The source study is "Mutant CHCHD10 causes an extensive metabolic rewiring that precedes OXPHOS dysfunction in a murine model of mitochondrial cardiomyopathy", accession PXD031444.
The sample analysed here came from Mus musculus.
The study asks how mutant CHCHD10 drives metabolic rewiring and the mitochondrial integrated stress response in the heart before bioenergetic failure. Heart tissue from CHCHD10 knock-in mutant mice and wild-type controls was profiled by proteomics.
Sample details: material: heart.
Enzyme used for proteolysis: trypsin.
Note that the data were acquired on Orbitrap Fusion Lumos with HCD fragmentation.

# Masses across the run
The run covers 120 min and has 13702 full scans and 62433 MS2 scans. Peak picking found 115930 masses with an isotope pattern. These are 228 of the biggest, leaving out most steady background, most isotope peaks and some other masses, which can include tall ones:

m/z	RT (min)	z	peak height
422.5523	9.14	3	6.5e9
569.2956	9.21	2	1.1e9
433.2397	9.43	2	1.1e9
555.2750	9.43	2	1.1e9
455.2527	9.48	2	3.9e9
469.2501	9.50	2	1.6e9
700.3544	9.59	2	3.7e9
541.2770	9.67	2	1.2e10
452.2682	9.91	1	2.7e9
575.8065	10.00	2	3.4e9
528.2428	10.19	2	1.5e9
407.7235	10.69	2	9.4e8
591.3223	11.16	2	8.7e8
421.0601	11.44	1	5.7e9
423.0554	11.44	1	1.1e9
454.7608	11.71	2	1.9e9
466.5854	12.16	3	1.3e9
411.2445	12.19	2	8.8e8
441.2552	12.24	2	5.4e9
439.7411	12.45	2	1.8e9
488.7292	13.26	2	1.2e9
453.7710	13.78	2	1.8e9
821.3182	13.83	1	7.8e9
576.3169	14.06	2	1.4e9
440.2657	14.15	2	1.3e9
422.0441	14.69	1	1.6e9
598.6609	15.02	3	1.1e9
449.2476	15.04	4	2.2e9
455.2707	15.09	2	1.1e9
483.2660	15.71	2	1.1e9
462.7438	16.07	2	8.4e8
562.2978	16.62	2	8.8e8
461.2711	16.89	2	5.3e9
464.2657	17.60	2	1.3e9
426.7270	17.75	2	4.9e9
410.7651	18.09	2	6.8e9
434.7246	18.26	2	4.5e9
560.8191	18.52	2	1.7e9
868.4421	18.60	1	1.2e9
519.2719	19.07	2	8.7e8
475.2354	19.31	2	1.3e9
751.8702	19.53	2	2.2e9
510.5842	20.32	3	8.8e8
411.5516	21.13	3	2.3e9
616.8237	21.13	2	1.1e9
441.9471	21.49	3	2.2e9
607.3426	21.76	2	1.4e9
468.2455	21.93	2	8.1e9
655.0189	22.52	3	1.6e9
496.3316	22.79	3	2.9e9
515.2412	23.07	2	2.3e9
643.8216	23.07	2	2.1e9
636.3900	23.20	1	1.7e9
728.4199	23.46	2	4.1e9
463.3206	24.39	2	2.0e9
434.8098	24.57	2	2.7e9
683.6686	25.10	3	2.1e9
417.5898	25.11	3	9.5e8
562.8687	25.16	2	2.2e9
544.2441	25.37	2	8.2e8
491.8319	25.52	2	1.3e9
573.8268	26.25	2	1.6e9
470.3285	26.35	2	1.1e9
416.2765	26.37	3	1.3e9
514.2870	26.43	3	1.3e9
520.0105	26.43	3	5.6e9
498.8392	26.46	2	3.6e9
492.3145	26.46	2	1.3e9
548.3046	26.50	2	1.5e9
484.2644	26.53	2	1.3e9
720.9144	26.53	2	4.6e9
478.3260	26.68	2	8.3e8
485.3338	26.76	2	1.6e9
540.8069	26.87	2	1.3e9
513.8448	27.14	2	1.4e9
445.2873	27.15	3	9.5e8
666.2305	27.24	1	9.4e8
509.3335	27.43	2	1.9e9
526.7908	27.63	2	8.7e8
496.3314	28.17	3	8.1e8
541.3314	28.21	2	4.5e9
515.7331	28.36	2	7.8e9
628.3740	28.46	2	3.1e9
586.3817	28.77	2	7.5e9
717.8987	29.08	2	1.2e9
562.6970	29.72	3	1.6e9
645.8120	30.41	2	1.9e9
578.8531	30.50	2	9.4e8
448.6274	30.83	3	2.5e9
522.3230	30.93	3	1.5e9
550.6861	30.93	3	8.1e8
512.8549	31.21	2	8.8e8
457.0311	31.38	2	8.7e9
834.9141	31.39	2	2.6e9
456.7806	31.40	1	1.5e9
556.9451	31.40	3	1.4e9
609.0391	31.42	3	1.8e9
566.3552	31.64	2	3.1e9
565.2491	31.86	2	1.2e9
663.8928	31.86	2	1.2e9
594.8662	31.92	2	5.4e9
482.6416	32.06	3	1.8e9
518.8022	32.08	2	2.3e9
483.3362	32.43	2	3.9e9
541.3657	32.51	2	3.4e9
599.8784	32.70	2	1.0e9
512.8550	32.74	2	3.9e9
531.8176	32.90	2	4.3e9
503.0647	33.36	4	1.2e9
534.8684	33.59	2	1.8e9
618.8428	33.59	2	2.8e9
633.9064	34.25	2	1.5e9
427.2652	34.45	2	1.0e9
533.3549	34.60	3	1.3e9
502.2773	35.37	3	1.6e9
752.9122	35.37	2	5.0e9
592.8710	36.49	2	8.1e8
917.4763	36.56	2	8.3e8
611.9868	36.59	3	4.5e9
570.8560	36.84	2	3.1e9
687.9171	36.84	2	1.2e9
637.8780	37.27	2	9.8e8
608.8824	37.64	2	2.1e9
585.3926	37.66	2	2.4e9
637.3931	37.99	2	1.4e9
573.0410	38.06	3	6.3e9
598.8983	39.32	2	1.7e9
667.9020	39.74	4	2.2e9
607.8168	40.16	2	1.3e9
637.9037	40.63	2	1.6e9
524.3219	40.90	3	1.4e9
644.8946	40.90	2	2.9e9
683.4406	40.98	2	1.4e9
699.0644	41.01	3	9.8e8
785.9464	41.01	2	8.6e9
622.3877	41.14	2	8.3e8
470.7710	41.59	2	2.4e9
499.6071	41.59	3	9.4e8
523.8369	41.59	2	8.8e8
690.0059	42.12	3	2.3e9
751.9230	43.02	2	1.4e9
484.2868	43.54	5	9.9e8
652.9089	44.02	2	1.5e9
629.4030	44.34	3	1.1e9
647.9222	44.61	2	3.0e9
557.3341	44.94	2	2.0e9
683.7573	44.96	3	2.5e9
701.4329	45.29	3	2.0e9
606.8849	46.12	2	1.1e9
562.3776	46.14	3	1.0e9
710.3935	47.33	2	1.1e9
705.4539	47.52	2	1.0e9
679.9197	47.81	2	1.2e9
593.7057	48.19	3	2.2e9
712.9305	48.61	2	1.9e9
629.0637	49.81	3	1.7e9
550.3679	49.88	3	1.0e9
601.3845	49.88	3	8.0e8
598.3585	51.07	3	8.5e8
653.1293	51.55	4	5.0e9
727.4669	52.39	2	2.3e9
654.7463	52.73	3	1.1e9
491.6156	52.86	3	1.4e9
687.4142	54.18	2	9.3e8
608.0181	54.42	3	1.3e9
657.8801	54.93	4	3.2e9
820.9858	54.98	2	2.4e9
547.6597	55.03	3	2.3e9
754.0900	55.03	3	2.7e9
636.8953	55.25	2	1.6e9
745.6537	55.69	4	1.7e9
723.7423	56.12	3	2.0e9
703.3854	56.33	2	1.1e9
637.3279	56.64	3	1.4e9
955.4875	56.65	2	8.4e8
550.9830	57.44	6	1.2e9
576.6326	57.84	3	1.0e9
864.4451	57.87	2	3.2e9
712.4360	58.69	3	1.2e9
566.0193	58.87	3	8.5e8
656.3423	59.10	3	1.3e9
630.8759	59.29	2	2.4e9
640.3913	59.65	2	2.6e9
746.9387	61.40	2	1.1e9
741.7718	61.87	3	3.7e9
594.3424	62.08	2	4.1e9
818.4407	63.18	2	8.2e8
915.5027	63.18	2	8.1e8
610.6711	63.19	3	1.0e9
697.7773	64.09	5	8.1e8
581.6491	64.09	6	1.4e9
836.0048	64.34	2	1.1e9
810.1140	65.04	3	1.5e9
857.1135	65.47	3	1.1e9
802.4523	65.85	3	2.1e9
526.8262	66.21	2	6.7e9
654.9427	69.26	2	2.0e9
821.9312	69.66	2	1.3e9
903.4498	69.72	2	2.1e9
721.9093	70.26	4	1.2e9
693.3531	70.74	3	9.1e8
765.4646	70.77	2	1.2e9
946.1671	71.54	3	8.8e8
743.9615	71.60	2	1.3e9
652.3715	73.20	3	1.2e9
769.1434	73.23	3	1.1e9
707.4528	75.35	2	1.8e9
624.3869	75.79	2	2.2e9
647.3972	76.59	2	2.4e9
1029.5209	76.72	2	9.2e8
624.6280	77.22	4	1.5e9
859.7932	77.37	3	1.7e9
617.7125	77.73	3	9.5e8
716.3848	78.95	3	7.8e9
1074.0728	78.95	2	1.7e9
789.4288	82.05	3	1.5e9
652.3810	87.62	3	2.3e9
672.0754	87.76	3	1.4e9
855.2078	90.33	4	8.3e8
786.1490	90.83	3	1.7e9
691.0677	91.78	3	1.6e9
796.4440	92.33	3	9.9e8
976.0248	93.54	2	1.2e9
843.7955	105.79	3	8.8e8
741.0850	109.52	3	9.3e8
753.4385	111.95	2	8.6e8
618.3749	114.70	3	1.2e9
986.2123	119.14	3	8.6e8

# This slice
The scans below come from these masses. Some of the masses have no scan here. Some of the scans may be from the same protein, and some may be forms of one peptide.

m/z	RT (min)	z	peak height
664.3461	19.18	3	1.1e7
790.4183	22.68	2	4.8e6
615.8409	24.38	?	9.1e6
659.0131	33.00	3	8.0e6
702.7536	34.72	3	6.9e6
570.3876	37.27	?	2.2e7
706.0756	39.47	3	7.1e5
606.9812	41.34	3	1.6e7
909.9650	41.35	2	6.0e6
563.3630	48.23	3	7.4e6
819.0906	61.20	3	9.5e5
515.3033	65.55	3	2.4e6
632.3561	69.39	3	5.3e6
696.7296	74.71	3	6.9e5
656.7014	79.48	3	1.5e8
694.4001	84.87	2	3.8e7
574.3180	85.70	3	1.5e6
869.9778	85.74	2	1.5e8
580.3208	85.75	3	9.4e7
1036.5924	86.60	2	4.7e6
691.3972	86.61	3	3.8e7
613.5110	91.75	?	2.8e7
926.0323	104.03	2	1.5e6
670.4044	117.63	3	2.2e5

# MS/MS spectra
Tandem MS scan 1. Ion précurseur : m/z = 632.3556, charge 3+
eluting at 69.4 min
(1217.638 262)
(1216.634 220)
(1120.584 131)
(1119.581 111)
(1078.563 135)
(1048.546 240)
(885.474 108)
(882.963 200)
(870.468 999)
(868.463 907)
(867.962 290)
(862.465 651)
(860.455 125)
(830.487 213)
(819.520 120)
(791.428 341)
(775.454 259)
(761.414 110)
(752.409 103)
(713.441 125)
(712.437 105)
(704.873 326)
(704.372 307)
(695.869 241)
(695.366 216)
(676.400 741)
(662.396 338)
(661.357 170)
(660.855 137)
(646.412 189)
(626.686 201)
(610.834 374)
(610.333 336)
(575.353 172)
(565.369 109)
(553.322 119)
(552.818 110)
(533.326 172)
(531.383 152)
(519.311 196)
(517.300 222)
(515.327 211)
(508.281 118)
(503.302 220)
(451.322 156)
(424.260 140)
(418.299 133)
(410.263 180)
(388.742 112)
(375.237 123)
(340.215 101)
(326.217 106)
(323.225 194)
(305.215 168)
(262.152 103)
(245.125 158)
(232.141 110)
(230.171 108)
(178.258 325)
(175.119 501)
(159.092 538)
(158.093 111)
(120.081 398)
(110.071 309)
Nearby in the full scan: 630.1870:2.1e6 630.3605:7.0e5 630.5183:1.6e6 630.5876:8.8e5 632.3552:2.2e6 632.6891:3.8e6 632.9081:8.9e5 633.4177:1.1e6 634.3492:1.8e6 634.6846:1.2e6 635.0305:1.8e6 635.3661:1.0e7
Proposed peptides:
1) (tmtpro)-RAFPAWADTSILSR - confident
Source protein: Methylmalonate-semialdehyde/malonate-semialdehyde dehydrogenase [acylating], mitochondrial (Aldh6a1, Q9EQ20)
Peak labels: 120.081 = immonium F | 158.093 = y1-NH3 | 159.092 = immonium W | 175.119 = y1 | 245.125 = y2-NH3 | 262.152 = y2 | 305.215 = intact tag | 340.215 = b3++ | 375.237 = y3 | 388.742 = b4++ | 424.260 = b5++ | 515.327 = b2-NH3 | 517.300 = b6++ | 552.818 = b7++ | 553.322 = b7++ isotope | 575.353 = y5 | 610.333 = b8++ | 610.834 = b8++ isotope | 626.686 = parent-NH3+++ | 660.855 = b9++ | 661.357 = b9++ isotope | 662.396 = b3-NH3 | 676.400 = y6 | 695.366 = b10-H2O++ | 695.869 = b10-H2O++ isotope | 704.372 = b10++ | 704.873 = b10++ isotope | 791.428 = y7 | 830.487 = b5-NH3 | 862.465 = y8 | 1048.546 = y9 | 1119.581 = y10 | 1120.584 = y10 isotope | 1216.634 = y11 | 1217.638 = y11 isotope

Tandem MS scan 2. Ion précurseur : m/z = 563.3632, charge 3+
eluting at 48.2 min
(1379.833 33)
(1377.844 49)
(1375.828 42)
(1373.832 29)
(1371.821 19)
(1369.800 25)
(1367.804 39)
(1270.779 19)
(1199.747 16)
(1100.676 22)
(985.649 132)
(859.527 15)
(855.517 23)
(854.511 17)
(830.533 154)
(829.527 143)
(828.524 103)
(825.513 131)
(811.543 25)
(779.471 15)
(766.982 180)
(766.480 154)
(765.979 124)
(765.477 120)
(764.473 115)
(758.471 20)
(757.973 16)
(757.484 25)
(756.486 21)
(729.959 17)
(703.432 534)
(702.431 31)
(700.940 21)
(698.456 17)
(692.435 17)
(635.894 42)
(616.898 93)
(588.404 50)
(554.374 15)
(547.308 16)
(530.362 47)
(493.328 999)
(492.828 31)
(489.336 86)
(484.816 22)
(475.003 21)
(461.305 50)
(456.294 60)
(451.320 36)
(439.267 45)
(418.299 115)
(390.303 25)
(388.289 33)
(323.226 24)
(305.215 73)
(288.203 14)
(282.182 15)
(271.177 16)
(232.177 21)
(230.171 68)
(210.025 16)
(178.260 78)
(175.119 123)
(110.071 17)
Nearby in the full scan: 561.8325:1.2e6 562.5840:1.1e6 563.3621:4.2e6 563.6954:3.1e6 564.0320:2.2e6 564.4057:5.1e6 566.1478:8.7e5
Proposed peptides:
1) (tmtpro)-LAVDPK(tmtpro)PAIR - confident
Source protein: Nondiscriminating glutamyl-tRNA synthetase EARS2, mitochondrial (Ears2, Q9CXJ1)
Peak labels: 175.119 = y1 | 271.177 = y2-NH3 | 282.182 = internal PAI | 288.203 = y2 | 305.215 = intact tag | 390.303 = a1 | 418.299 = b1 | 439.267 = y4-NH3 | 456.294 = y4 | 484.816 = y6-NH3++ | 489.336 = b2 | 493.328 = y6++ | 530.362 = internal PK(tmtpro) | 588.404 = b3 | 616.898 = b6++ | 635.894 = y9++ | 692.435 = b8-NH3++ | 698.456 = internal PK(tmtpro)PA | 700.940 = b8++ | 703.432 = b4 | 757.484 = b9++ | 985.649 = y6 | 1100.676 = y7 | 1199.747 = y8 | 1270.779 = y9

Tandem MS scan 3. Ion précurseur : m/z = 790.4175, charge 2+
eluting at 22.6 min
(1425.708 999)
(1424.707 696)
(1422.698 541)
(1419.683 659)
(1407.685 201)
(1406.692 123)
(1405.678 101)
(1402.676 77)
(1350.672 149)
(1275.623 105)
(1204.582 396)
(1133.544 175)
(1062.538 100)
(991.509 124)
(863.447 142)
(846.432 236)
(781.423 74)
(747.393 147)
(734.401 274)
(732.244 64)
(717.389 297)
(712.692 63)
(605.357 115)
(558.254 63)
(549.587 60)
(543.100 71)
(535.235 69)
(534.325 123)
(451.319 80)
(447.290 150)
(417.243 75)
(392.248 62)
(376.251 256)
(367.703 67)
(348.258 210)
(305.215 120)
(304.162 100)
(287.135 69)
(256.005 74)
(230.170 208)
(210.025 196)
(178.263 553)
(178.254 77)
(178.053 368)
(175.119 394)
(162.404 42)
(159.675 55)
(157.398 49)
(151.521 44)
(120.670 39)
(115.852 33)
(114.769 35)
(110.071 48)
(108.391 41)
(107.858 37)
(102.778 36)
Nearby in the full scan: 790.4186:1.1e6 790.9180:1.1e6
Proposed peptides:
1) (tmtpro)-AASAEEQATIER - confident
Source protein: Small ribosomal subunit protein uS7m (Mrps7, Q80X85)
Peak labels: 175.119 = y1 | 287.135 = y2-NH3 | 304.162 = y2 | 305.215 = intact tag | 348.258 = a1 | 376.251 = b1 | 417.243 = y3 | 447.290 = b2 | 534.325 = b3 | 605.357 = b4 | 717.389 = y6 | 734.401 = b5 | 846.432 = y7 | 863.447 = b6 | 991.509 = b7 | 1062.538 = b8 | 1133.544 = y10 | 1204.582 = y11

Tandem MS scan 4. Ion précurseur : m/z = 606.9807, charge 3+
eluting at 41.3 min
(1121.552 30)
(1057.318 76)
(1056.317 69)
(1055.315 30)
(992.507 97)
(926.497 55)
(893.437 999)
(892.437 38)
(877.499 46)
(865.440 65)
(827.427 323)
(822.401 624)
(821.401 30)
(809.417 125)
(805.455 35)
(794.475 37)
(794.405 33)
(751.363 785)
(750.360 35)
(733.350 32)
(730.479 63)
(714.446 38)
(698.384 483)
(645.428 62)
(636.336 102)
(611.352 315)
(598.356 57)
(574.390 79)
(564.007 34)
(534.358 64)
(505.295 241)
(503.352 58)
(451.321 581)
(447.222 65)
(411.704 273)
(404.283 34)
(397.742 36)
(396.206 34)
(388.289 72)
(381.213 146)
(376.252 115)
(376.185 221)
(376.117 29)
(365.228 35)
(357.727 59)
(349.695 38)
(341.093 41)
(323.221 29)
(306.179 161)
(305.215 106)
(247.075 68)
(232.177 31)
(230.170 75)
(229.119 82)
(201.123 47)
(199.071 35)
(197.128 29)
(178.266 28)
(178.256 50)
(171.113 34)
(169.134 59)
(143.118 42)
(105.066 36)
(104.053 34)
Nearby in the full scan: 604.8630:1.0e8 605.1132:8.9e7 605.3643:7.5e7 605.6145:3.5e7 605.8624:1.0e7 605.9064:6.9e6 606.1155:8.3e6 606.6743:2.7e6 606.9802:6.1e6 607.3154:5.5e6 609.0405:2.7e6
Proposed peptides:
1) (tmtpro)-AEMDAAVESC(cam)K(tmtpro) - confident
Source protein: Methylmalonate-semialdehyde/malonate-semialdehyde dehydrogenase [acylating], mitochondrial (Aldh6a1, Q9EQ20)
Peak labels: 104.053 = immonium M | 143.118 = internal AV-CO | 171.113 = internal AV | 201.123 = internal VE-CO | 229.119 = internal VE | 247.075 = internal MD | 305.215 = intact tag | 306.179 = y2++ | 349.695 = y3++ | 376.117 = internal EMD | 376.252 = b1 | 451.321 = y1 | 505.295 = b2 | 611.352 = y2 | 636.336 = b3 | 698.384 = y3 | 733.350 = b4-H2O | 751.363 = b4 | 794.405 = a5 | 809.417 = y4-H2O | 822.401 = b5 | 827.427 = y4 | 865.440 = a6 | 893.437 = b6 | 926.497 = y5 | 992.507 = b7 | 1121.552 = b8
Likely interfering peptide: (tmtpro)-VVAAC(cam)AM(ox)PVM(ox)K(tmtpro) [z=3] - 503.352 = b2 | 574.390 = b3 | 598.356 = y2 | 645.428 = b4 | 794.475 = y4 | 805.455 = b5

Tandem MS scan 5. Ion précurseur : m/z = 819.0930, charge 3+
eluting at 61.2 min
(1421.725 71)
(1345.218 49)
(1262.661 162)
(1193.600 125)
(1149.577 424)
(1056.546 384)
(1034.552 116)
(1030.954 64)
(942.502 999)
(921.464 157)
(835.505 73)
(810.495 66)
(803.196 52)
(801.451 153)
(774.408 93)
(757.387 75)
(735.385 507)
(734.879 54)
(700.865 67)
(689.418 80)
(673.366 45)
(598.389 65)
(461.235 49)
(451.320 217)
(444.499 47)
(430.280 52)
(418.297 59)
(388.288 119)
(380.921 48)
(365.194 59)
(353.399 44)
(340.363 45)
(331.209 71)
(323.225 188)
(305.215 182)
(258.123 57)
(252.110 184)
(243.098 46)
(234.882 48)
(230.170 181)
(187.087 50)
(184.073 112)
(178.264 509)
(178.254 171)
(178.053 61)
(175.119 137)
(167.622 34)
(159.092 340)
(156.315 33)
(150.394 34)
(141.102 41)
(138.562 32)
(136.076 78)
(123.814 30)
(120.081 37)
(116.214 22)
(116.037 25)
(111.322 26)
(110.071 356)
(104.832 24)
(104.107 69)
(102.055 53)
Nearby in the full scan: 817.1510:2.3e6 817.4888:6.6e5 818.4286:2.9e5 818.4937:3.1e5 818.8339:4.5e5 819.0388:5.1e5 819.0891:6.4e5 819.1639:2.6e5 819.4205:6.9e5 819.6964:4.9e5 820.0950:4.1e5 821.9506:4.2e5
Proposed peptides:
1) (tmtpro)-SDK(succ)WIDIHNPATNEVVGR - probable
Source protein: Methylmalonate-semialdehyde/malonate-semialdehyde dehydrogenase [acylating], mitochondrial (Aldh6a1, Q9EQ20)
Peak labels: 102.055 = immonium E | 110.071 = immonium H | 159.092 = immonium W | 175.119 = y1 | 252.110 = internal HN | 305.215 = intact tag | 331.209 = y3 | 365.194 = internal IHN | 430.280 = y4 | 461.235 = b4++ | 673.366 = y6 | 735.385 = b3 | 757.387 = b9++ | 774.408 = y7 | 921.464 = b4 | 942.502 = y9 | 1034.552 = b5 | 1056.546 = y10 | 1149.577 = b6 | 1193.600 = y11 | 1262.661 = b7 | 1421.725 = y13

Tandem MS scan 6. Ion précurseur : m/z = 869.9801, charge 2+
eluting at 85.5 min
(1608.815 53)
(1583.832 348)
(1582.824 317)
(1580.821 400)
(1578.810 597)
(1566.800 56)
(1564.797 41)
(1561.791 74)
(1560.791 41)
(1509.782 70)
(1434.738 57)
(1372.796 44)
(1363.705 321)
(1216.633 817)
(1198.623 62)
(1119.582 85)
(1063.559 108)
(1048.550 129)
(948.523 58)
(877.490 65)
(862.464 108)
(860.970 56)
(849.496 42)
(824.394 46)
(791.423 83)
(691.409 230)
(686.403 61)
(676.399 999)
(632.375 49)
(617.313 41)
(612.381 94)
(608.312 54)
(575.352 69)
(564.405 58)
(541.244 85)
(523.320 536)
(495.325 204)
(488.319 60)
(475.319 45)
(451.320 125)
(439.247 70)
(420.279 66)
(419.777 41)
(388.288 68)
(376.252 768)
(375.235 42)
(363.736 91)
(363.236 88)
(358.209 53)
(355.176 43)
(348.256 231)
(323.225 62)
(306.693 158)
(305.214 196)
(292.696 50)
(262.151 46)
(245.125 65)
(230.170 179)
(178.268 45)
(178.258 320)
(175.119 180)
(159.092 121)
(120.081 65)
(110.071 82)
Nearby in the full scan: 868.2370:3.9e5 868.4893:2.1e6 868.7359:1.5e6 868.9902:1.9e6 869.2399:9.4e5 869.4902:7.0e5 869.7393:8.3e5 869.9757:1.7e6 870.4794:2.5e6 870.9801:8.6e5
Relative to scan 1, the neutral mass is about 156.10 Da lighter. Recurring here: scan 1's y3, y5, y6, y7, y8, y9, y10 and y11.
Proposed peptides:
1) (tmtpro)-AFPAWADTSILSR - confident
Source protein: Methylmalonate-semialdehyde/malonate-semialdehyde dehydrogenase [acylating], mitochondrial (Aldh6a1, Q9EQ20)
Peak labels: 120.081 = immonium F | 159.092 = immonium W | 175.119 = y1 | 245.125 = y2-NH3 | 262.151 = y2 | 305.214 = intact tag | 348.256 = a1 | 355.176 = internal PAW | 358.209 = y3-NH3 | 375.235 = y3 | 376.252 = b1 | 488.319 = y4 | 495.325 = a2 | 523.320 = b2 | 541.244 = internal PAWAD | 575.352 = y5 | 676.399 = y6 | 691.409 = b4 | 791.423 = y7 | 849.496 = a5 | 860.970 = parent-H2O++ | 862.464 = y8 | 877.490 = b5 | 948.523 = b6 | 1048.550 = y9 | 1063.559 = b7 | 1119.582 = y10 | 1198.623 = y11-H2O | 1216.633 = y11 | 1363.705 = y12

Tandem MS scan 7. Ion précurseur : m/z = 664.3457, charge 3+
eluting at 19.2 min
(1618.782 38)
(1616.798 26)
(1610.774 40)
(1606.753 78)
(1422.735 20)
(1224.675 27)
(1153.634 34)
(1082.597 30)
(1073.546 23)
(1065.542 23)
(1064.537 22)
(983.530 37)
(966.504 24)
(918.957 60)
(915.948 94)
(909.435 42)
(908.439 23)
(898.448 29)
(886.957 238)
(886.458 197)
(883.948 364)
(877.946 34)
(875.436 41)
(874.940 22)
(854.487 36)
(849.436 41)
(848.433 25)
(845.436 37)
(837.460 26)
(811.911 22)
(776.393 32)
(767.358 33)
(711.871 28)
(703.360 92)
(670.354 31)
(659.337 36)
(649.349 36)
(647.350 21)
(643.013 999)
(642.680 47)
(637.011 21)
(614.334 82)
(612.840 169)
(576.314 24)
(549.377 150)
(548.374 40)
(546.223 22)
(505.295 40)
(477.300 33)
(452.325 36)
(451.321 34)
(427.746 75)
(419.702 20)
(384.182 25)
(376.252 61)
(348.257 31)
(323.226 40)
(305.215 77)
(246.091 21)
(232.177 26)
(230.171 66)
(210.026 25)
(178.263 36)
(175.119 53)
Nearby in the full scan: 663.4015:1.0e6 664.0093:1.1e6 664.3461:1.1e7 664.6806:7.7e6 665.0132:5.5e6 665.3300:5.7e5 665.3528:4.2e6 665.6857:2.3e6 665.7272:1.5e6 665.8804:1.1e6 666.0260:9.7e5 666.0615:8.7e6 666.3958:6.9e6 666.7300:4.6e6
Proposed peptides:
1) (tmtpro)-AEM(ox)DAAVESC(cam)K(tmtpro)R - confident
Source protein: Methylmalonate-semialdehyde/malonate-semialdehyde dehydrogenase [acylating], mitochondrial (Aldh6a1, Q9EQ20)
Peak labels: 175.119 = y1 | 305.215 = intact tag | 348.257 = a1 | 376.252 = b1 | 427.746 = y4++ | 477.300 = a2 | 505.295 = b2 | 612.840 = y8++ | 643.013 = parent-CH4SO+++ | 670.354 = y9++ | 703.360 = b4-CH4SO | 767.358 = b4 | 837.460 = y4-NH3 | 845.436 = b6-CH4SO | 854.487 = y4 | 909.435 = b6 | 966.504 = y5-NH3 | 983.530 = y5 | 1073.546 = b8-CH4SO | 1082.597 = y6 | 1153.634 = y7 | 1224.675 = y8 | 1422.735 = y10-CH4SO

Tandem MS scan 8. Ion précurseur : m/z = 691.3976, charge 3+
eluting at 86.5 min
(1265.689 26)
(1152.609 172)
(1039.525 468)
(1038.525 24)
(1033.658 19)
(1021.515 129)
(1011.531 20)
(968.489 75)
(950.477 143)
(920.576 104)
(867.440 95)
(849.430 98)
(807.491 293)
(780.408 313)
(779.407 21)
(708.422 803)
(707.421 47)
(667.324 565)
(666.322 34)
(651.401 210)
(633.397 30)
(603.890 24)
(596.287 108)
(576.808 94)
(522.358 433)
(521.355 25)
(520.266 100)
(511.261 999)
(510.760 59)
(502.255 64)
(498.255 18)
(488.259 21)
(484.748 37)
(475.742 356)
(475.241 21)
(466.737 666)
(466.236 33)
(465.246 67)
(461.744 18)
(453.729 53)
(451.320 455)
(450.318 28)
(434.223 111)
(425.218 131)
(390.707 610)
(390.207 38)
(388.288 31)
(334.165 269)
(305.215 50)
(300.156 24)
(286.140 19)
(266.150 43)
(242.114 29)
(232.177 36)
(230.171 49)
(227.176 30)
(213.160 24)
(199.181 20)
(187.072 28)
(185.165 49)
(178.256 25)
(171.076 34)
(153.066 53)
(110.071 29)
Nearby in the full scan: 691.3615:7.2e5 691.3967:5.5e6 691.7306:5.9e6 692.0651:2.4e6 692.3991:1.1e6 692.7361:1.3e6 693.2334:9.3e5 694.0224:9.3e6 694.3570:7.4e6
Proposed peptides:
1) (tmtpro)-C(cam)MALSTAILVGEAK(tmtpro) - confident
Source protein: Methylmalonate-semialdehyde/malonate-semialdehyde dehydrogenase [acylating], mitochondrial (Aldh6a1, Q9EQ20)
Peak labels: 185.165 = internal LV-CO | 187.072 = internal GE | 199.181 = internal IL-CO | 213.160 = internal LV | 227.176 = internal IL | 286.140 = internal VGE | 305.215 = intact tag | 451.320 = y1 | 465.246 = b1 | 522.358 = y2 | 596.287 = b2 | 633.397 = y3-H2O | 651.401 = y3 | 667.324 = b3 | 708.422 = y4 | 780.408 = b4 | 807.491 = y5 | 849.430 = b5-H2O | 867.440 = b5 | 920.576 = y6 | 950.477 = b6-H2O | 968.489 = b6 | 1011.531 = a7 | 1021.515 = b7-H2O | 1033.658 = y7 | 1039.525 = b7 | 1152.609 = b8 | 1265.689 = b9

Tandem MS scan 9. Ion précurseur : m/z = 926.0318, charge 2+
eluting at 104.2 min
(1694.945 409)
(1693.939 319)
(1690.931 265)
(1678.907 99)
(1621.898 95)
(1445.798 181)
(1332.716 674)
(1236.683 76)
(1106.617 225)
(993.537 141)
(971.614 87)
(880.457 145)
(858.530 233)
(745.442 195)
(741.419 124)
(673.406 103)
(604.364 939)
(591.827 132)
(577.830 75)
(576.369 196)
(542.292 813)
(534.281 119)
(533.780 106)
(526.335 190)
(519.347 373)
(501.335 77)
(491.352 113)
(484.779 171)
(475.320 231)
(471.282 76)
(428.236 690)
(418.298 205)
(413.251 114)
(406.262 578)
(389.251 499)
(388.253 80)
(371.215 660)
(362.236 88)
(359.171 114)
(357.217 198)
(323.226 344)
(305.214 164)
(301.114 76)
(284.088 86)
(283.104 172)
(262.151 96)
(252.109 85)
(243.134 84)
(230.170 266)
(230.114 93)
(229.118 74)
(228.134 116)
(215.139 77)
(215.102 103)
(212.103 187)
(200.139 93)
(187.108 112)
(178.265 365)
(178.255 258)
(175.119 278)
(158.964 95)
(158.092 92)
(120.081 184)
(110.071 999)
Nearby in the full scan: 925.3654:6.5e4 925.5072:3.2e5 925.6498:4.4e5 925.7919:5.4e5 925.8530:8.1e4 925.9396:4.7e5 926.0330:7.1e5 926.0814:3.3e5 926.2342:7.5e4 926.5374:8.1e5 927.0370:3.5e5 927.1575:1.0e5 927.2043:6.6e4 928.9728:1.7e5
Proposed peptides:
1) (tmtpro)-TLPELITQFDLTR - confident
Source protein: Nondiscriminating glutamyl-tRNA synthetase EARS2, mitochondrial (Ears2, Q9CXJ1)
Peak labels: 120.081 = immonium F | 158.092 = y1-NH3 | 175.119 = y1 | 305.214 = intact tag | 389.251 = y3 | 406.262 = b1 | 491.352 = a2 | 501.335 = b2-H2O | 519.347 = b2 | 745.442 = b4 | 858.530 = b5 | 880.457 = y7 | 971.614 = b6 | 993.537 = y8 | 1106.617 = y9 | 1332.716 = y11 | 1445.798 = y12

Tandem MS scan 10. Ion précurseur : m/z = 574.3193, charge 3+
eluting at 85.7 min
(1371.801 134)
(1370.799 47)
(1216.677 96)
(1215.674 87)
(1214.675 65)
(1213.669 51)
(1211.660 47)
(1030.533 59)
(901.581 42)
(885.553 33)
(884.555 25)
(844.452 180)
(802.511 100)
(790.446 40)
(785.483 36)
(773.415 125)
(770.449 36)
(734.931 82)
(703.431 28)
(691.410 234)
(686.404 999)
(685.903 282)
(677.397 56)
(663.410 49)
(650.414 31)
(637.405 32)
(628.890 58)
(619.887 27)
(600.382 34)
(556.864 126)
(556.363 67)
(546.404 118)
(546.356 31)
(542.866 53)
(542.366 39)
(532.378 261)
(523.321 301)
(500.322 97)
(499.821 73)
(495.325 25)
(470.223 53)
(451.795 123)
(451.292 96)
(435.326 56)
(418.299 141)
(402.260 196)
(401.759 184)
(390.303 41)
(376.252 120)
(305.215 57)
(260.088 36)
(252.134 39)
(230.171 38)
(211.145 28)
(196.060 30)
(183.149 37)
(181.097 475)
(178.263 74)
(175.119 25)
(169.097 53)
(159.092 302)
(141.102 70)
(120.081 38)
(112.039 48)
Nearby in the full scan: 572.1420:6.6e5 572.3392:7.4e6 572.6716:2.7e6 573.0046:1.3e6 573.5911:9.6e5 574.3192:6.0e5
Proposed peptides:
1) (tmtpro)-AFPAWAD(-h2o)TSILSR - unlikely
2) (tmtpro)-AFPAWADT(-h2o)SILSR - unlikely
3) (tmtpro)-AFPAWADTS(-h2o)ILSR - unlikely
4) (tmtpro)-AFPAWADTSILS(-h2o)R - unlikely
Same sequence; the site is what is uncertain.
Source protein: Methylmalonate-semialdehyde/malonate-semialdehyde dehydrogenase [acylating], mitochondrial (Aldh6a1, Q9EQ20)
Peak labels, assuming the first: 120.081 = immonium F | 159.092 = immonium W | 175.119 = y1 | 305.215 = intact tag | 376.252 = b1 | 495.325 = a2 | 523.321 = b2 | 691.410 = b4 | 773.415 = y7 | 844.452 = y8 | 1030.533 = y9

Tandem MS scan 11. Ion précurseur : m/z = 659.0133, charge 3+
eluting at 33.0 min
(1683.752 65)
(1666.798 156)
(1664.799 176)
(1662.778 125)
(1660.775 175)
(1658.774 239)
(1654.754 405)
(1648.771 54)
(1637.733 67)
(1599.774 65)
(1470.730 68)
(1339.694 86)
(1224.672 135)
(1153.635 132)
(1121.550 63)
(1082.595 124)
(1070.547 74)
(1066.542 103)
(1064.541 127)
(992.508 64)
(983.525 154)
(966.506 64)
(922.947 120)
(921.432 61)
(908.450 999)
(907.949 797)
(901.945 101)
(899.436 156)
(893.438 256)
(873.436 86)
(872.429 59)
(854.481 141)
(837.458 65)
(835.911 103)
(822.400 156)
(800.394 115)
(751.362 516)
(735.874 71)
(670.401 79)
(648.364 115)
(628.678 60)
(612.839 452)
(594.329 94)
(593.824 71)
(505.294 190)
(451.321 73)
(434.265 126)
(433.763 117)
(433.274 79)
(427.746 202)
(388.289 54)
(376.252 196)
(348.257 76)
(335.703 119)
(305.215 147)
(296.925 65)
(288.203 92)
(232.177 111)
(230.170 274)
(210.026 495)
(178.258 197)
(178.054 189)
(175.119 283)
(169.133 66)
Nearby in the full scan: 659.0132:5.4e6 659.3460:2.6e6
Against scan 7, the neutral mass is about 16.00 Da lighter. Shared peaks include that scan's y1, y4, y4++, y5, y6, y7, y8 and y8++. Moved by the same mass: scan 7's b4 to 751.362, b6 to 893.438.
Proposed peptides:
1) (tmtpro)-AEMDAAVESC(cam)K(tmtpro)R - confident
Source protein: Methylmalonate-semialdehyde/malonate-semialdehyde dehydrogenase [acylating], mitochondrial (Aldh6a1, Q9EQ20)
Peak labels: 175.119 = y1 | 305.215 = intact tag | 348.257 = a1 | 376.252 = b1 | 427.746 = y4++ | 505.294 = b2 | 612.839 = y8++ | 735.874 = y10++ | 751.362 = b4 | 800.394 = y11++ | 822.400 = b5 | 837.458 = y4-NH3 | 854.481 = y4 | 893.438 = b6 | 966.506 = y5-NH3 | 983.525 = y5 | 992.508 = b7 | 1082.595 = y6 | 1121.550 = b8 | 1153.635 = y7 | 1224.672 = y8 | 1339.694 = y9 | 1470.730 = y10 | 1599.774 = y11

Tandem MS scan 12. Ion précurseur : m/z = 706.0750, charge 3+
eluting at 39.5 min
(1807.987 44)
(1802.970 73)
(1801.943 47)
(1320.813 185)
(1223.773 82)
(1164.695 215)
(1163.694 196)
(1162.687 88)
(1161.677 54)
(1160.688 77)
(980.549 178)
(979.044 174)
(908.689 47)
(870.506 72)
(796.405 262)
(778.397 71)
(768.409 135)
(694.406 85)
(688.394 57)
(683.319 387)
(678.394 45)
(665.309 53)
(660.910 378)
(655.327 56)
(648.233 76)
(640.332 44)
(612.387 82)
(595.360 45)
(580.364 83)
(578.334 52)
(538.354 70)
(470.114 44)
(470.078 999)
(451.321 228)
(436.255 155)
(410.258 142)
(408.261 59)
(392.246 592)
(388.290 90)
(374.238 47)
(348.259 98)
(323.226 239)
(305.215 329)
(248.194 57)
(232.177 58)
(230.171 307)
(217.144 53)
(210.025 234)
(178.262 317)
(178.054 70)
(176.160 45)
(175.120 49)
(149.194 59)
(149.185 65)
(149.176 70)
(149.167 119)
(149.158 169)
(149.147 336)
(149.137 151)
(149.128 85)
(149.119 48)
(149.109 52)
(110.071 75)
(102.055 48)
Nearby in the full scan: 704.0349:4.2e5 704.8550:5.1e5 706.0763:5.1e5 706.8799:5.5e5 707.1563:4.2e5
Proposed peptides:
1) (tmtpro)-MC(cam)SIPPK(tmtpro)NEK(tmtpro) - confident
Source protein: Calcium-regulated heat stable protein 1 (Carhsp1, Q9CR86)
Peak labels: 102.055 = immonium E | 305.215 = intact tag | 408.261 = a1 | 436.255 = b1 | 451.321 = y1 | 580.364 = y2 | 612.387 = y5++ | 655.327 = a3 | 660.910 = y6++ | 665.309 = b3-H2O | 683.319 = b3 | 694.406 = y3 | 768.409 = a4 | 778.397 = b4-H2O | 796.405 = b4 | 870.506 = internal PPK(tmtpro)NE | 1223.773 = y5 | 1320.813 = y6

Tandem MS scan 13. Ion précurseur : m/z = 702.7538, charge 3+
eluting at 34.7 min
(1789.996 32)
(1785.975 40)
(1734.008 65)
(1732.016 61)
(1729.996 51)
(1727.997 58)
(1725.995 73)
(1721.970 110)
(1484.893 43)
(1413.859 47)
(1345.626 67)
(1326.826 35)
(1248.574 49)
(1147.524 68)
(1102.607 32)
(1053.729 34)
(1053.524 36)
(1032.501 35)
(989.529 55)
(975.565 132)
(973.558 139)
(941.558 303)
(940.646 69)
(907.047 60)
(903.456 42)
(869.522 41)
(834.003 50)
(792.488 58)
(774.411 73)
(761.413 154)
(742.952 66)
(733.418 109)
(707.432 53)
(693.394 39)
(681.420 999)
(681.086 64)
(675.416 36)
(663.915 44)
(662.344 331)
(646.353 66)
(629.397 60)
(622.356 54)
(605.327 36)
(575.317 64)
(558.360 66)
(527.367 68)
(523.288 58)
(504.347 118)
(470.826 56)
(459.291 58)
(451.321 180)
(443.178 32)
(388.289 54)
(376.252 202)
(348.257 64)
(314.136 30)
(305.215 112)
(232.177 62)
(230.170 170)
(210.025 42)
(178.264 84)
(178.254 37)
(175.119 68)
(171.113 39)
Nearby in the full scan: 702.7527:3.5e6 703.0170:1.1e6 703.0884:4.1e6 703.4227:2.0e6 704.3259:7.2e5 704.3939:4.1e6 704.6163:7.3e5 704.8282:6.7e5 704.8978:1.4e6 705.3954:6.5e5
Proposed peptides:
1) (tmtpro)-AM(ox)VASGSELGK(tmtpro)K(tmtpro) - confident
Source protein: Adenylate kinase 2, mitochondrial (Ak2, Q9WTP6)
Peak labels: 305.215 = intact tag | 348.257 = a1 | 376.252 = b1 | 451.321 = y1 | 459.291 = b2-CH4SO | 470.826 = y3++ | 523.288 = b2 | 527.367 = y4++ | 558.360 = b3-CH4SO | 622.356 = b3 | 629.397 = b4-CH4SO | 663.915 = y7++ | 681.420 = parent-CH4SO+++ | 693.394 = b4 | 707.432 = y8++ | 742.952 = y9++ | 792.488 = y10++ | 940.646 = y3 | 989.529 = b8-CH4SO | 1053.524 = b8 | 1053.729 = y4 | 1102.607 = b9-CH4SO | 1326.826 = y7 | 1413.859 = y8 | 1484.893 = y9

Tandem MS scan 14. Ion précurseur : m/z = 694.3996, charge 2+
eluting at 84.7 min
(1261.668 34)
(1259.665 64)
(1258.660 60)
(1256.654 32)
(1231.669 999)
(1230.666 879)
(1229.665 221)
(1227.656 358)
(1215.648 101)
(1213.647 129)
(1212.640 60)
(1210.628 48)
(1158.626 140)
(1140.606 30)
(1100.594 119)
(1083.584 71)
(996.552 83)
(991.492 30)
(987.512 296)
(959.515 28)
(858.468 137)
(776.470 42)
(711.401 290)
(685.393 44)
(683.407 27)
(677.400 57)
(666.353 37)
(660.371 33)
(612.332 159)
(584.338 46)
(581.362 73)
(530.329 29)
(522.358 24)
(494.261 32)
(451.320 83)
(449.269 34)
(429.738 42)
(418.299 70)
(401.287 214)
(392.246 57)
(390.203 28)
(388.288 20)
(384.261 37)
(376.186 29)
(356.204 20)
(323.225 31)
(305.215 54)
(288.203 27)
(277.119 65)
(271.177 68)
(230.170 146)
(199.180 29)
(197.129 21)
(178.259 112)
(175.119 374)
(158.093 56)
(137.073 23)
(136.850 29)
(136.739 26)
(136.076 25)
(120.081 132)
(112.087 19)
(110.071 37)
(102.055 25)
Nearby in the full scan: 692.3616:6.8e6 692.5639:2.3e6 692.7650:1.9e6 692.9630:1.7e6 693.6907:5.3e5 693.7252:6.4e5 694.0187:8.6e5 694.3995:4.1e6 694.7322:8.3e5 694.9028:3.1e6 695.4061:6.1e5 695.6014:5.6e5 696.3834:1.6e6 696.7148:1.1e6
Proposed peptides:
1) (tmtpro)-SGYVFELLR - confident
Source protein: Histidine-rich glycoprotein (Hrg, Q9ESB3)
Peak labels: 102.055 = immonium E | 112.087 = immonium R-NH3 | 120.081 = immonium F | 136.076 = immonium Y | 158.093 = y1-NH3 | 175.119 = y1 | 271.177 = y2-NH3 | 288.203 = y2 | 305.215 = intact tag | 376.186 = internal VFE | 384.261 = y3-NH3 | 390.203 = internal FEL | 392.246 = b1 | 401.287 = y3 | 449.269 = b2 | 530.329 = y4 | 584.338 = a3 | 612.332 = b3 | 660.371 = y5-NH3 | 677.400 = y5 | 683.407 = a4 | 685.393 = parent-H2O++ | 711.401 = b4 | 776.470 = y6 | 858.468 = b5 | 959.515 = a6 | 987.512 = b6 | 996.552 = y8 | 1100.594 = b7

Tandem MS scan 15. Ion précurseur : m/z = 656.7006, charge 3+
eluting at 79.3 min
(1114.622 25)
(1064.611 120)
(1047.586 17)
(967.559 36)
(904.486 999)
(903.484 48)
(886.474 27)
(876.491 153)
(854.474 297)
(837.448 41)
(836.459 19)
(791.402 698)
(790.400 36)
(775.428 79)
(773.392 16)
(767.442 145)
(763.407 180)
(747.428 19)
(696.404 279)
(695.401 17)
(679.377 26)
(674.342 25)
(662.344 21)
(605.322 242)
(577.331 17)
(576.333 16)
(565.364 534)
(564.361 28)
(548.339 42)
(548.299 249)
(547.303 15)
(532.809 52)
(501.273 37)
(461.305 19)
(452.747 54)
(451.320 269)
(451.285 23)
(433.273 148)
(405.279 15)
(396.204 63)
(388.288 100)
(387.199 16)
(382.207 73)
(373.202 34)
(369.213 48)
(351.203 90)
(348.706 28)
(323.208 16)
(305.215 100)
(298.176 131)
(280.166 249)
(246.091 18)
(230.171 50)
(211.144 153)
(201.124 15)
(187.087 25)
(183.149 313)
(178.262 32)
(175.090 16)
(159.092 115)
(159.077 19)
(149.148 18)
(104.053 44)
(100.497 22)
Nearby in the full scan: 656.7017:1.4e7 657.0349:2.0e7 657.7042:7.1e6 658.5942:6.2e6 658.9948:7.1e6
Proposed peptides:
1) (tmtpro)-EIDEIGDSSPGLK(tmtpro) - unlikely
2) (tmtpro)-HISC(cam)TNRQTNK(tmtpro) at M+1 - unlikely
The fragments do not clearly separate these candidates.
Source protein: Doublecortin domain-containing protein 2C (Dcdc2c, Q9D1B8), if the peptide is right
Peak labels, assuming the first: 305.215 = intact tag | 451.320 = y1 | 532.809 = y8++ | 773.392 = b4-H2O | 791.402 = b4 | 886.474 = b5-H2O | 904.486 = b5 | 1064.611 = y8

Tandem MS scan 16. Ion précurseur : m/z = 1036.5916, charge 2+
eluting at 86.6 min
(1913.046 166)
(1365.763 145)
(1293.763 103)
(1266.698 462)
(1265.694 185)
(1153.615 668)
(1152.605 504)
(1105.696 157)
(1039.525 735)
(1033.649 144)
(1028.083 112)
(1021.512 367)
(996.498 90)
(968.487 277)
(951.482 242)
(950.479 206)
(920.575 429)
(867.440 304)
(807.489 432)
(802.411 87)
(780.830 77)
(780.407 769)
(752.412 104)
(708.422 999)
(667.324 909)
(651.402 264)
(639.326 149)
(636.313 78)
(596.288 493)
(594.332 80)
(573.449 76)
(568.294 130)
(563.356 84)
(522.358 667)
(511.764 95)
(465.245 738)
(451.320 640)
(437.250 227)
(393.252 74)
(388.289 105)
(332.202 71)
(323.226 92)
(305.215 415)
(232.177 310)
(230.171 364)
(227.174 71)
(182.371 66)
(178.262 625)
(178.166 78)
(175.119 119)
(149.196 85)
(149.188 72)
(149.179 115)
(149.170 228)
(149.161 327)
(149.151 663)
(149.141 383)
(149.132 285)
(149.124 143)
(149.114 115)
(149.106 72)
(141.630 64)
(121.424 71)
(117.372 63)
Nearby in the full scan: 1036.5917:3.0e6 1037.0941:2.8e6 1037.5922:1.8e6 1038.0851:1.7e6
The same neutral mass as scan 8, in a different charge state and at about the same time. The peaks in common include scan 8's b9, y1, y2, y3, y4, y5, y6 and y7.
Proposed peptides:
1) (tmtpro)-C(cam)MALSTAILVGEAK(tmtpro) - confident
Source protein: Methylmalonate-semialdehyde/malonate-semialdehyde dehydrogenase [acylating], mitochondrial (Aldh6a1, Q9EQ20)
Peak labels: 227.174 = internal IL | 305.215 = intact tag | 437.250 = a1 | 451.320 = y1 | 465.245 = b1 | 522.358 = y2 | 568.294 = a2 | 596.288 = b2 | 639.326 = a3 | 651.402 = y3 | 667.324 = b3 | 708.422 = y4 | 752.412 = a4 | 780.407 = b4 | 807.489 = y5 | 867.440 = b5 | 920.575 = y6 | 950.479 = b6-H2O | 951.482 = b6-H2O isotope | 968.487 = b6 | 1021.512 = b7-H2O | 1028.083 = parent-NH3++ | 1033.649 = y7 | 1039.525 = b7 | 1152.605 = b8 | 1153.615 = b8 isotope | 1265.694 = b9

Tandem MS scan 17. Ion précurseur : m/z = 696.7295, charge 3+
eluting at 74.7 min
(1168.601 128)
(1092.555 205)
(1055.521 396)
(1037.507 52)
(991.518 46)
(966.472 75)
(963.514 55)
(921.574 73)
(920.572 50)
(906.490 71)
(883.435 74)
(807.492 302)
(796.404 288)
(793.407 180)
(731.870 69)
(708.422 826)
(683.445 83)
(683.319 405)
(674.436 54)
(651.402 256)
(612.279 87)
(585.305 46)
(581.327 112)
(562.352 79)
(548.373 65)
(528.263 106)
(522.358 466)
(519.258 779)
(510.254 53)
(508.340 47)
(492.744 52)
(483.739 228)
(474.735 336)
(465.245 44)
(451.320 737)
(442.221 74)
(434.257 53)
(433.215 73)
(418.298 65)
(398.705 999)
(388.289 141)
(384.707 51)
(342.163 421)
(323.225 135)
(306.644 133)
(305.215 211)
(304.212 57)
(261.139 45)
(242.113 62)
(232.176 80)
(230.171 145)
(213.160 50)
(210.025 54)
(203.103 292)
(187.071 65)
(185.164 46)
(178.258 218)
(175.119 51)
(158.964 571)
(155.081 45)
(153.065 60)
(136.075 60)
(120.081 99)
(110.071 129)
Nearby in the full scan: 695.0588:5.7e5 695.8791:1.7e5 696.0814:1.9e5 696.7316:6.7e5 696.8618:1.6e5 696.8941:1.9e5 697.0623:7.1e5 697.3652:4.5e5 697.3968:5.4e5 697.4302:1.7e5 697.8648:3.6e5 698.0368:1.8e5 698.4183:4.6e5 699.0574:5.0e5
Compared with scan 8, the neutral mass is about 16.00 Da heavier. Shared peaks include scan 8's b1, y1, y2, y3, y4, y5 and y6. Shifted by that mass: that scan's b2 to 612.279, b3 to 683.319, b4 to 796.404, b5 to 883.435, b7 to 1055.521.
Proposed peptides:
1) (tmtpro)-C(cam)M(ox)ALSTAILVGEAK(tmtpro) - confident
Source protein: Methylmalonate-semialdehyde/malonate-semialdehyde dehydrogenase [acylating], mitochondrial (Aldh6a1, Q9EQ20)
Peak labels: 305.215 = intact tag | 451.320 = y1 | 465.245 = b1 | 522.358 = y2 | 612.279 = b2 | 651.402 = y3 | 683.319 = b3 | 708.422 = y4 | 796.404 = b4 | 807.492 = y5 | 883.435 = b5 | 920.572 = y6 | 966.472 = b6-H2O | 991.518 = b7-CH4SO | 1037.507 = b7-H2O | 1055.521 = b7 | 1168.601 = b8

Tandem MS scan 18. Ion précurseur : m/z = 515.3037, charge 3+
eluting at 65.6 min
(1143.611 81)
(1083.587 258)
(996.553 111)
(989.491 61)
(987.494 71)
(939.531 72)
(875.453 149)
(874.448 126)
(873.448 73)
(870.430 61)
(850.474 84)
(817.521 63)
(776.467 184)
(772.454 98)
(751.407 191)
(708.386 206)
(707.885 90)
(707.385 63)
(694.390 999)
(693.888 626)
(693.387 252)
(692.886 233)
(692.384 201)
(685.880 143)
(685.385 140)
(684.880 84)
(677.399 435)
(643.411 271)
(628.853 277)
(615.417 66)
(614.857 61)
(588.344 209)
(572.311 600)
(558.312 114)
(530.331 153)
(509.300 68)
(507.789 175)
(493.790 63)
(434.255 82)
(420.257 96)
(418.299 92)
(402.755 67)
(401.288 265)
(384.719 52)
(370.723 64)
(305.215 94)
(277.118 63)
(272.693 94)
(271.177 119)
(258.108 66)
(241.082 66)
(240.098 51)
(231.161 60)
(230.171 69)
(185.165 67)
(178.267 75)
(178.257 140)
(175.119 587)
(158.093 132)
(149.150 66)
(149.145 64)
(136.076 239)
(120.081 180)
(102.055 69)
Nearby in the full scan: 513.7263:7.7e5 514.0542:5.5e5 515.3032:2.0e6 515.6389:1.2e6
Against scan 14, the neutral mass is about 156.10 Da heavier. The peaks in common include that scan's y1, y3, y4, y5, y6 and y8. Moved by the same mass: that scan's b6 to 1143.611 (b7 here).
Proposed peptides:
1) (tmtpro)-RSGYVFELLR - confident
Source protein: Histidine-rich glycoprotein (Hrg, Q9ESB3)
Peak labels: 102.055 = immonium E | 120.081 = immonium F | 136.076 = immonium Y | 158.093 = y1-NH3 | 175.119 = y1 | 231.161 = b1++ | 271.177 = y2-NH3 | 277.118 = internal FE | 305.215 = intact tag | 384.719 = b4++ | 401.288 = y3 | 434.255 = b5++ | 507.789 = b6++ | 509.300 = parent-H2O+++ | 530.331 = y4 | 572.311 = b7++ | 588.344 = b3-NH3 | 628.853 = b8++ | 677.399 = y5 | 751.407 = b4-NH3 | 772.454 = parent++ | 776.467 = y6 | 850.474 = b5-NH3 | 939.531 = y7 | 996.553 = y8 | 1083.587 = y9 | 1143.611 = b7

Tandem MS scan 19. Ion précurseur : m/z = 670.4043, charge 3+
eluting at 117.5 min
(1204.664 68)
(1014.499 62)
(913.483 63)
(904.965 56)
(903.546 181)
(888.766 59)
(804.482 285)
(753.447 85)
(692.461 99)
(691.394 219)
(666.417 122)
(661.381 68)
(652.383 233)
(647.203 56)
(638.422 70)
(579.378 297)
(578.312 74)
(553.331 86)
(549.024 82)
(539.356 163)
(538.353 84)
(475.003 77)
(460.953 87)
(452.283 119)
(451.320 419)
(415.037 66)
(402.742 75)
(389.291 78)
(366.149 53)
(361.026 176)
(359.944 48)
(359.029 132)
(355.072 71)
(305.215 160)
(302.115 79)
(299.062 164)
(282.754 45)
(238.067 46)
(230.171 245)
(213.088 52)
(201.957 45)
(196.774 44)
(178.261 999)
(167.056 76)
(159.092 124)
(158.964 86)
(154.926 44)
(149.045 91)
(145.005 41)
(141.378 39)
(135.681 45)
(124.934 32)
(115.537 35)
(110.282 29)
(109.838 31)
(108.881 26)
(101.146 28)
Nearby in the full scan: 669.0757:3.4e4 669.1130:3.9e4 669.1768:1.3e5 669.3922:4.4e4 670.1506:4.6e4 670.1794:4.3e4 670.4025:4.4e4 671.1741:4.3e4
Proposed peptides:
1) (tmtpro)-SGELLVWDLLGAK(tmtpro) - confident
Source protein: Protein FAN (Nsmaf, O35242)
Peak labels: 159.092 = immonium W | 305.215 = intact tag | 451.320 = y1 | 452.283 = y6-NH3++ | 578.312 = b3 | 579.378 = y3 | 691.394 = b4 | 692.461 = y4 | 804.482 = b5 | 903.546 = b6 | 1204.664 = b8

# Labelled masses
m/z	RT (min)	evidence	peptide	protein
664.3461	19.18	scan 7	(tmtpro)-AEM(ox)DAAVESC(cam)K(tmtpro)R	Aldh6a1
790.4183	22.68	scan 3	(tmtpro)-AASAEEQATIER	Mrps7
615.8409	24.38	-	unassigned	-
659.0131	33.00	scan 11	(tmtpro)-AEMDAAVESC(cam)K(tmtpro)R	Aldh6a1
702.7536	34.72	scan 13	(tmtpro)-AM(ox)VASGSELGK(tmtpro)K(tmtpro)	Ak2
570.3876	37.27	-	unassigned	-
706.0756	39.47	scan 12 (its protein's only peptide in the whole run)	(tmtpro)-MC(cam)SIPPK(tmtpro)NEK(tmtpro)	Carhsp1 (rests on one peptide)
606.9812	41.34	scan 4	(tmtpro)-AEMDAAVESC(cam)K(tmtpro)	Aldh6a1
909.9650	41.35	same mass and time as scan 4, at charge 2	(tmtpro)-AEMDAAVESC(cam)K(tmtpro)	Aldh6a1
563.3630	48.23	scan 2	(tmtpro)-LAVDPK(tmtpro)PAIR	Ears2
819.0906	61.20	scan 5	(tmtpro)-SDK(succ)WIDIHNPATNEVVGR	Aldh6a1
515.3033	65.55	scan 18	(tmtpro)-RSGYVFELLR	Hrg
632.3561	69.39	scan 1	(tmtpro)-RAFPAWADTSILSR	Aldh6a1
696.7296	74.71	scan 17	(tmtpro)-C(cam)M(ox)ALSTAILVGEAK(tmtpro)	Aldh6a1
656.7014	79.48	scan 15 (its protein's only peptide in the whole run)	(tmtpro)-EIDEIGDSSPGLK(tmtpro) (only a guess)	Dcdc2c, if the peptide is right (rests on one peptide)
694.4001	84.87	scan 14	(tmtpro)-SGYVFELLR	Hrg
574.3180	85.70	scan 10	(tmtpro)-AFPAWAD(-h2o)TSILSR (site uncertain)	Aldh6a1
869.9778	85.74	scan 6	(tmtpro)-AFPAWADTSILSR	Aldh6a1
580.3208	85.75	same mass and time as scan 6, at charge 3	(tmtpro)-AFPAWADTSILSR	Aldh6a1
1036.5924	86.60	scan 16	(tmtpro)-C(cam)MALSTAILVGEAK(tmtpro)	Aldh6a1
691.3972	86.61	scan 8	(tmtpro)-C(cam)MALSTAILVGEAK(tmtpro)	Aldh6a1
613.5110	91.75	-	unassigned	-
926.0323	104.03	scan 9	(tmtpro)-TLPELITQFDLTR	Ears2
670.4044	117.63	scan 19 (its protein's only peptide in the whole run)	(tmtpro)-SGELLVWDLLGAK(tmtpro)	Nsmaf (rests on one peptide)

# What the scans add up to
- Scans 1, 4, 5, 6, 7, 8, 10, 11, 16 and 17: 6 peptides of Methylmalonate-semialdehyde/malonate-semialdehyde dehydrogenase [acylating], mitochondrial (Aldh6a1, Q9EQ20). These scans cover residues 53-70, 77-101 and 317-330 of its 535 residues.
- Scans 2 and 9: 2 peptides of Nondiscriminating glutamyl-tRNA synthetase EARS2, mitochondrial (Ears2, Q9CXJ1). These scans cover residues 179-188 and 326-338 of its 523 residues.
- Scans 14 and 18: 2 peptides of Histidine-rich glycoprotein (Hrg, Q9ESB3). These scans cover residues 43-52 of its 525 residues.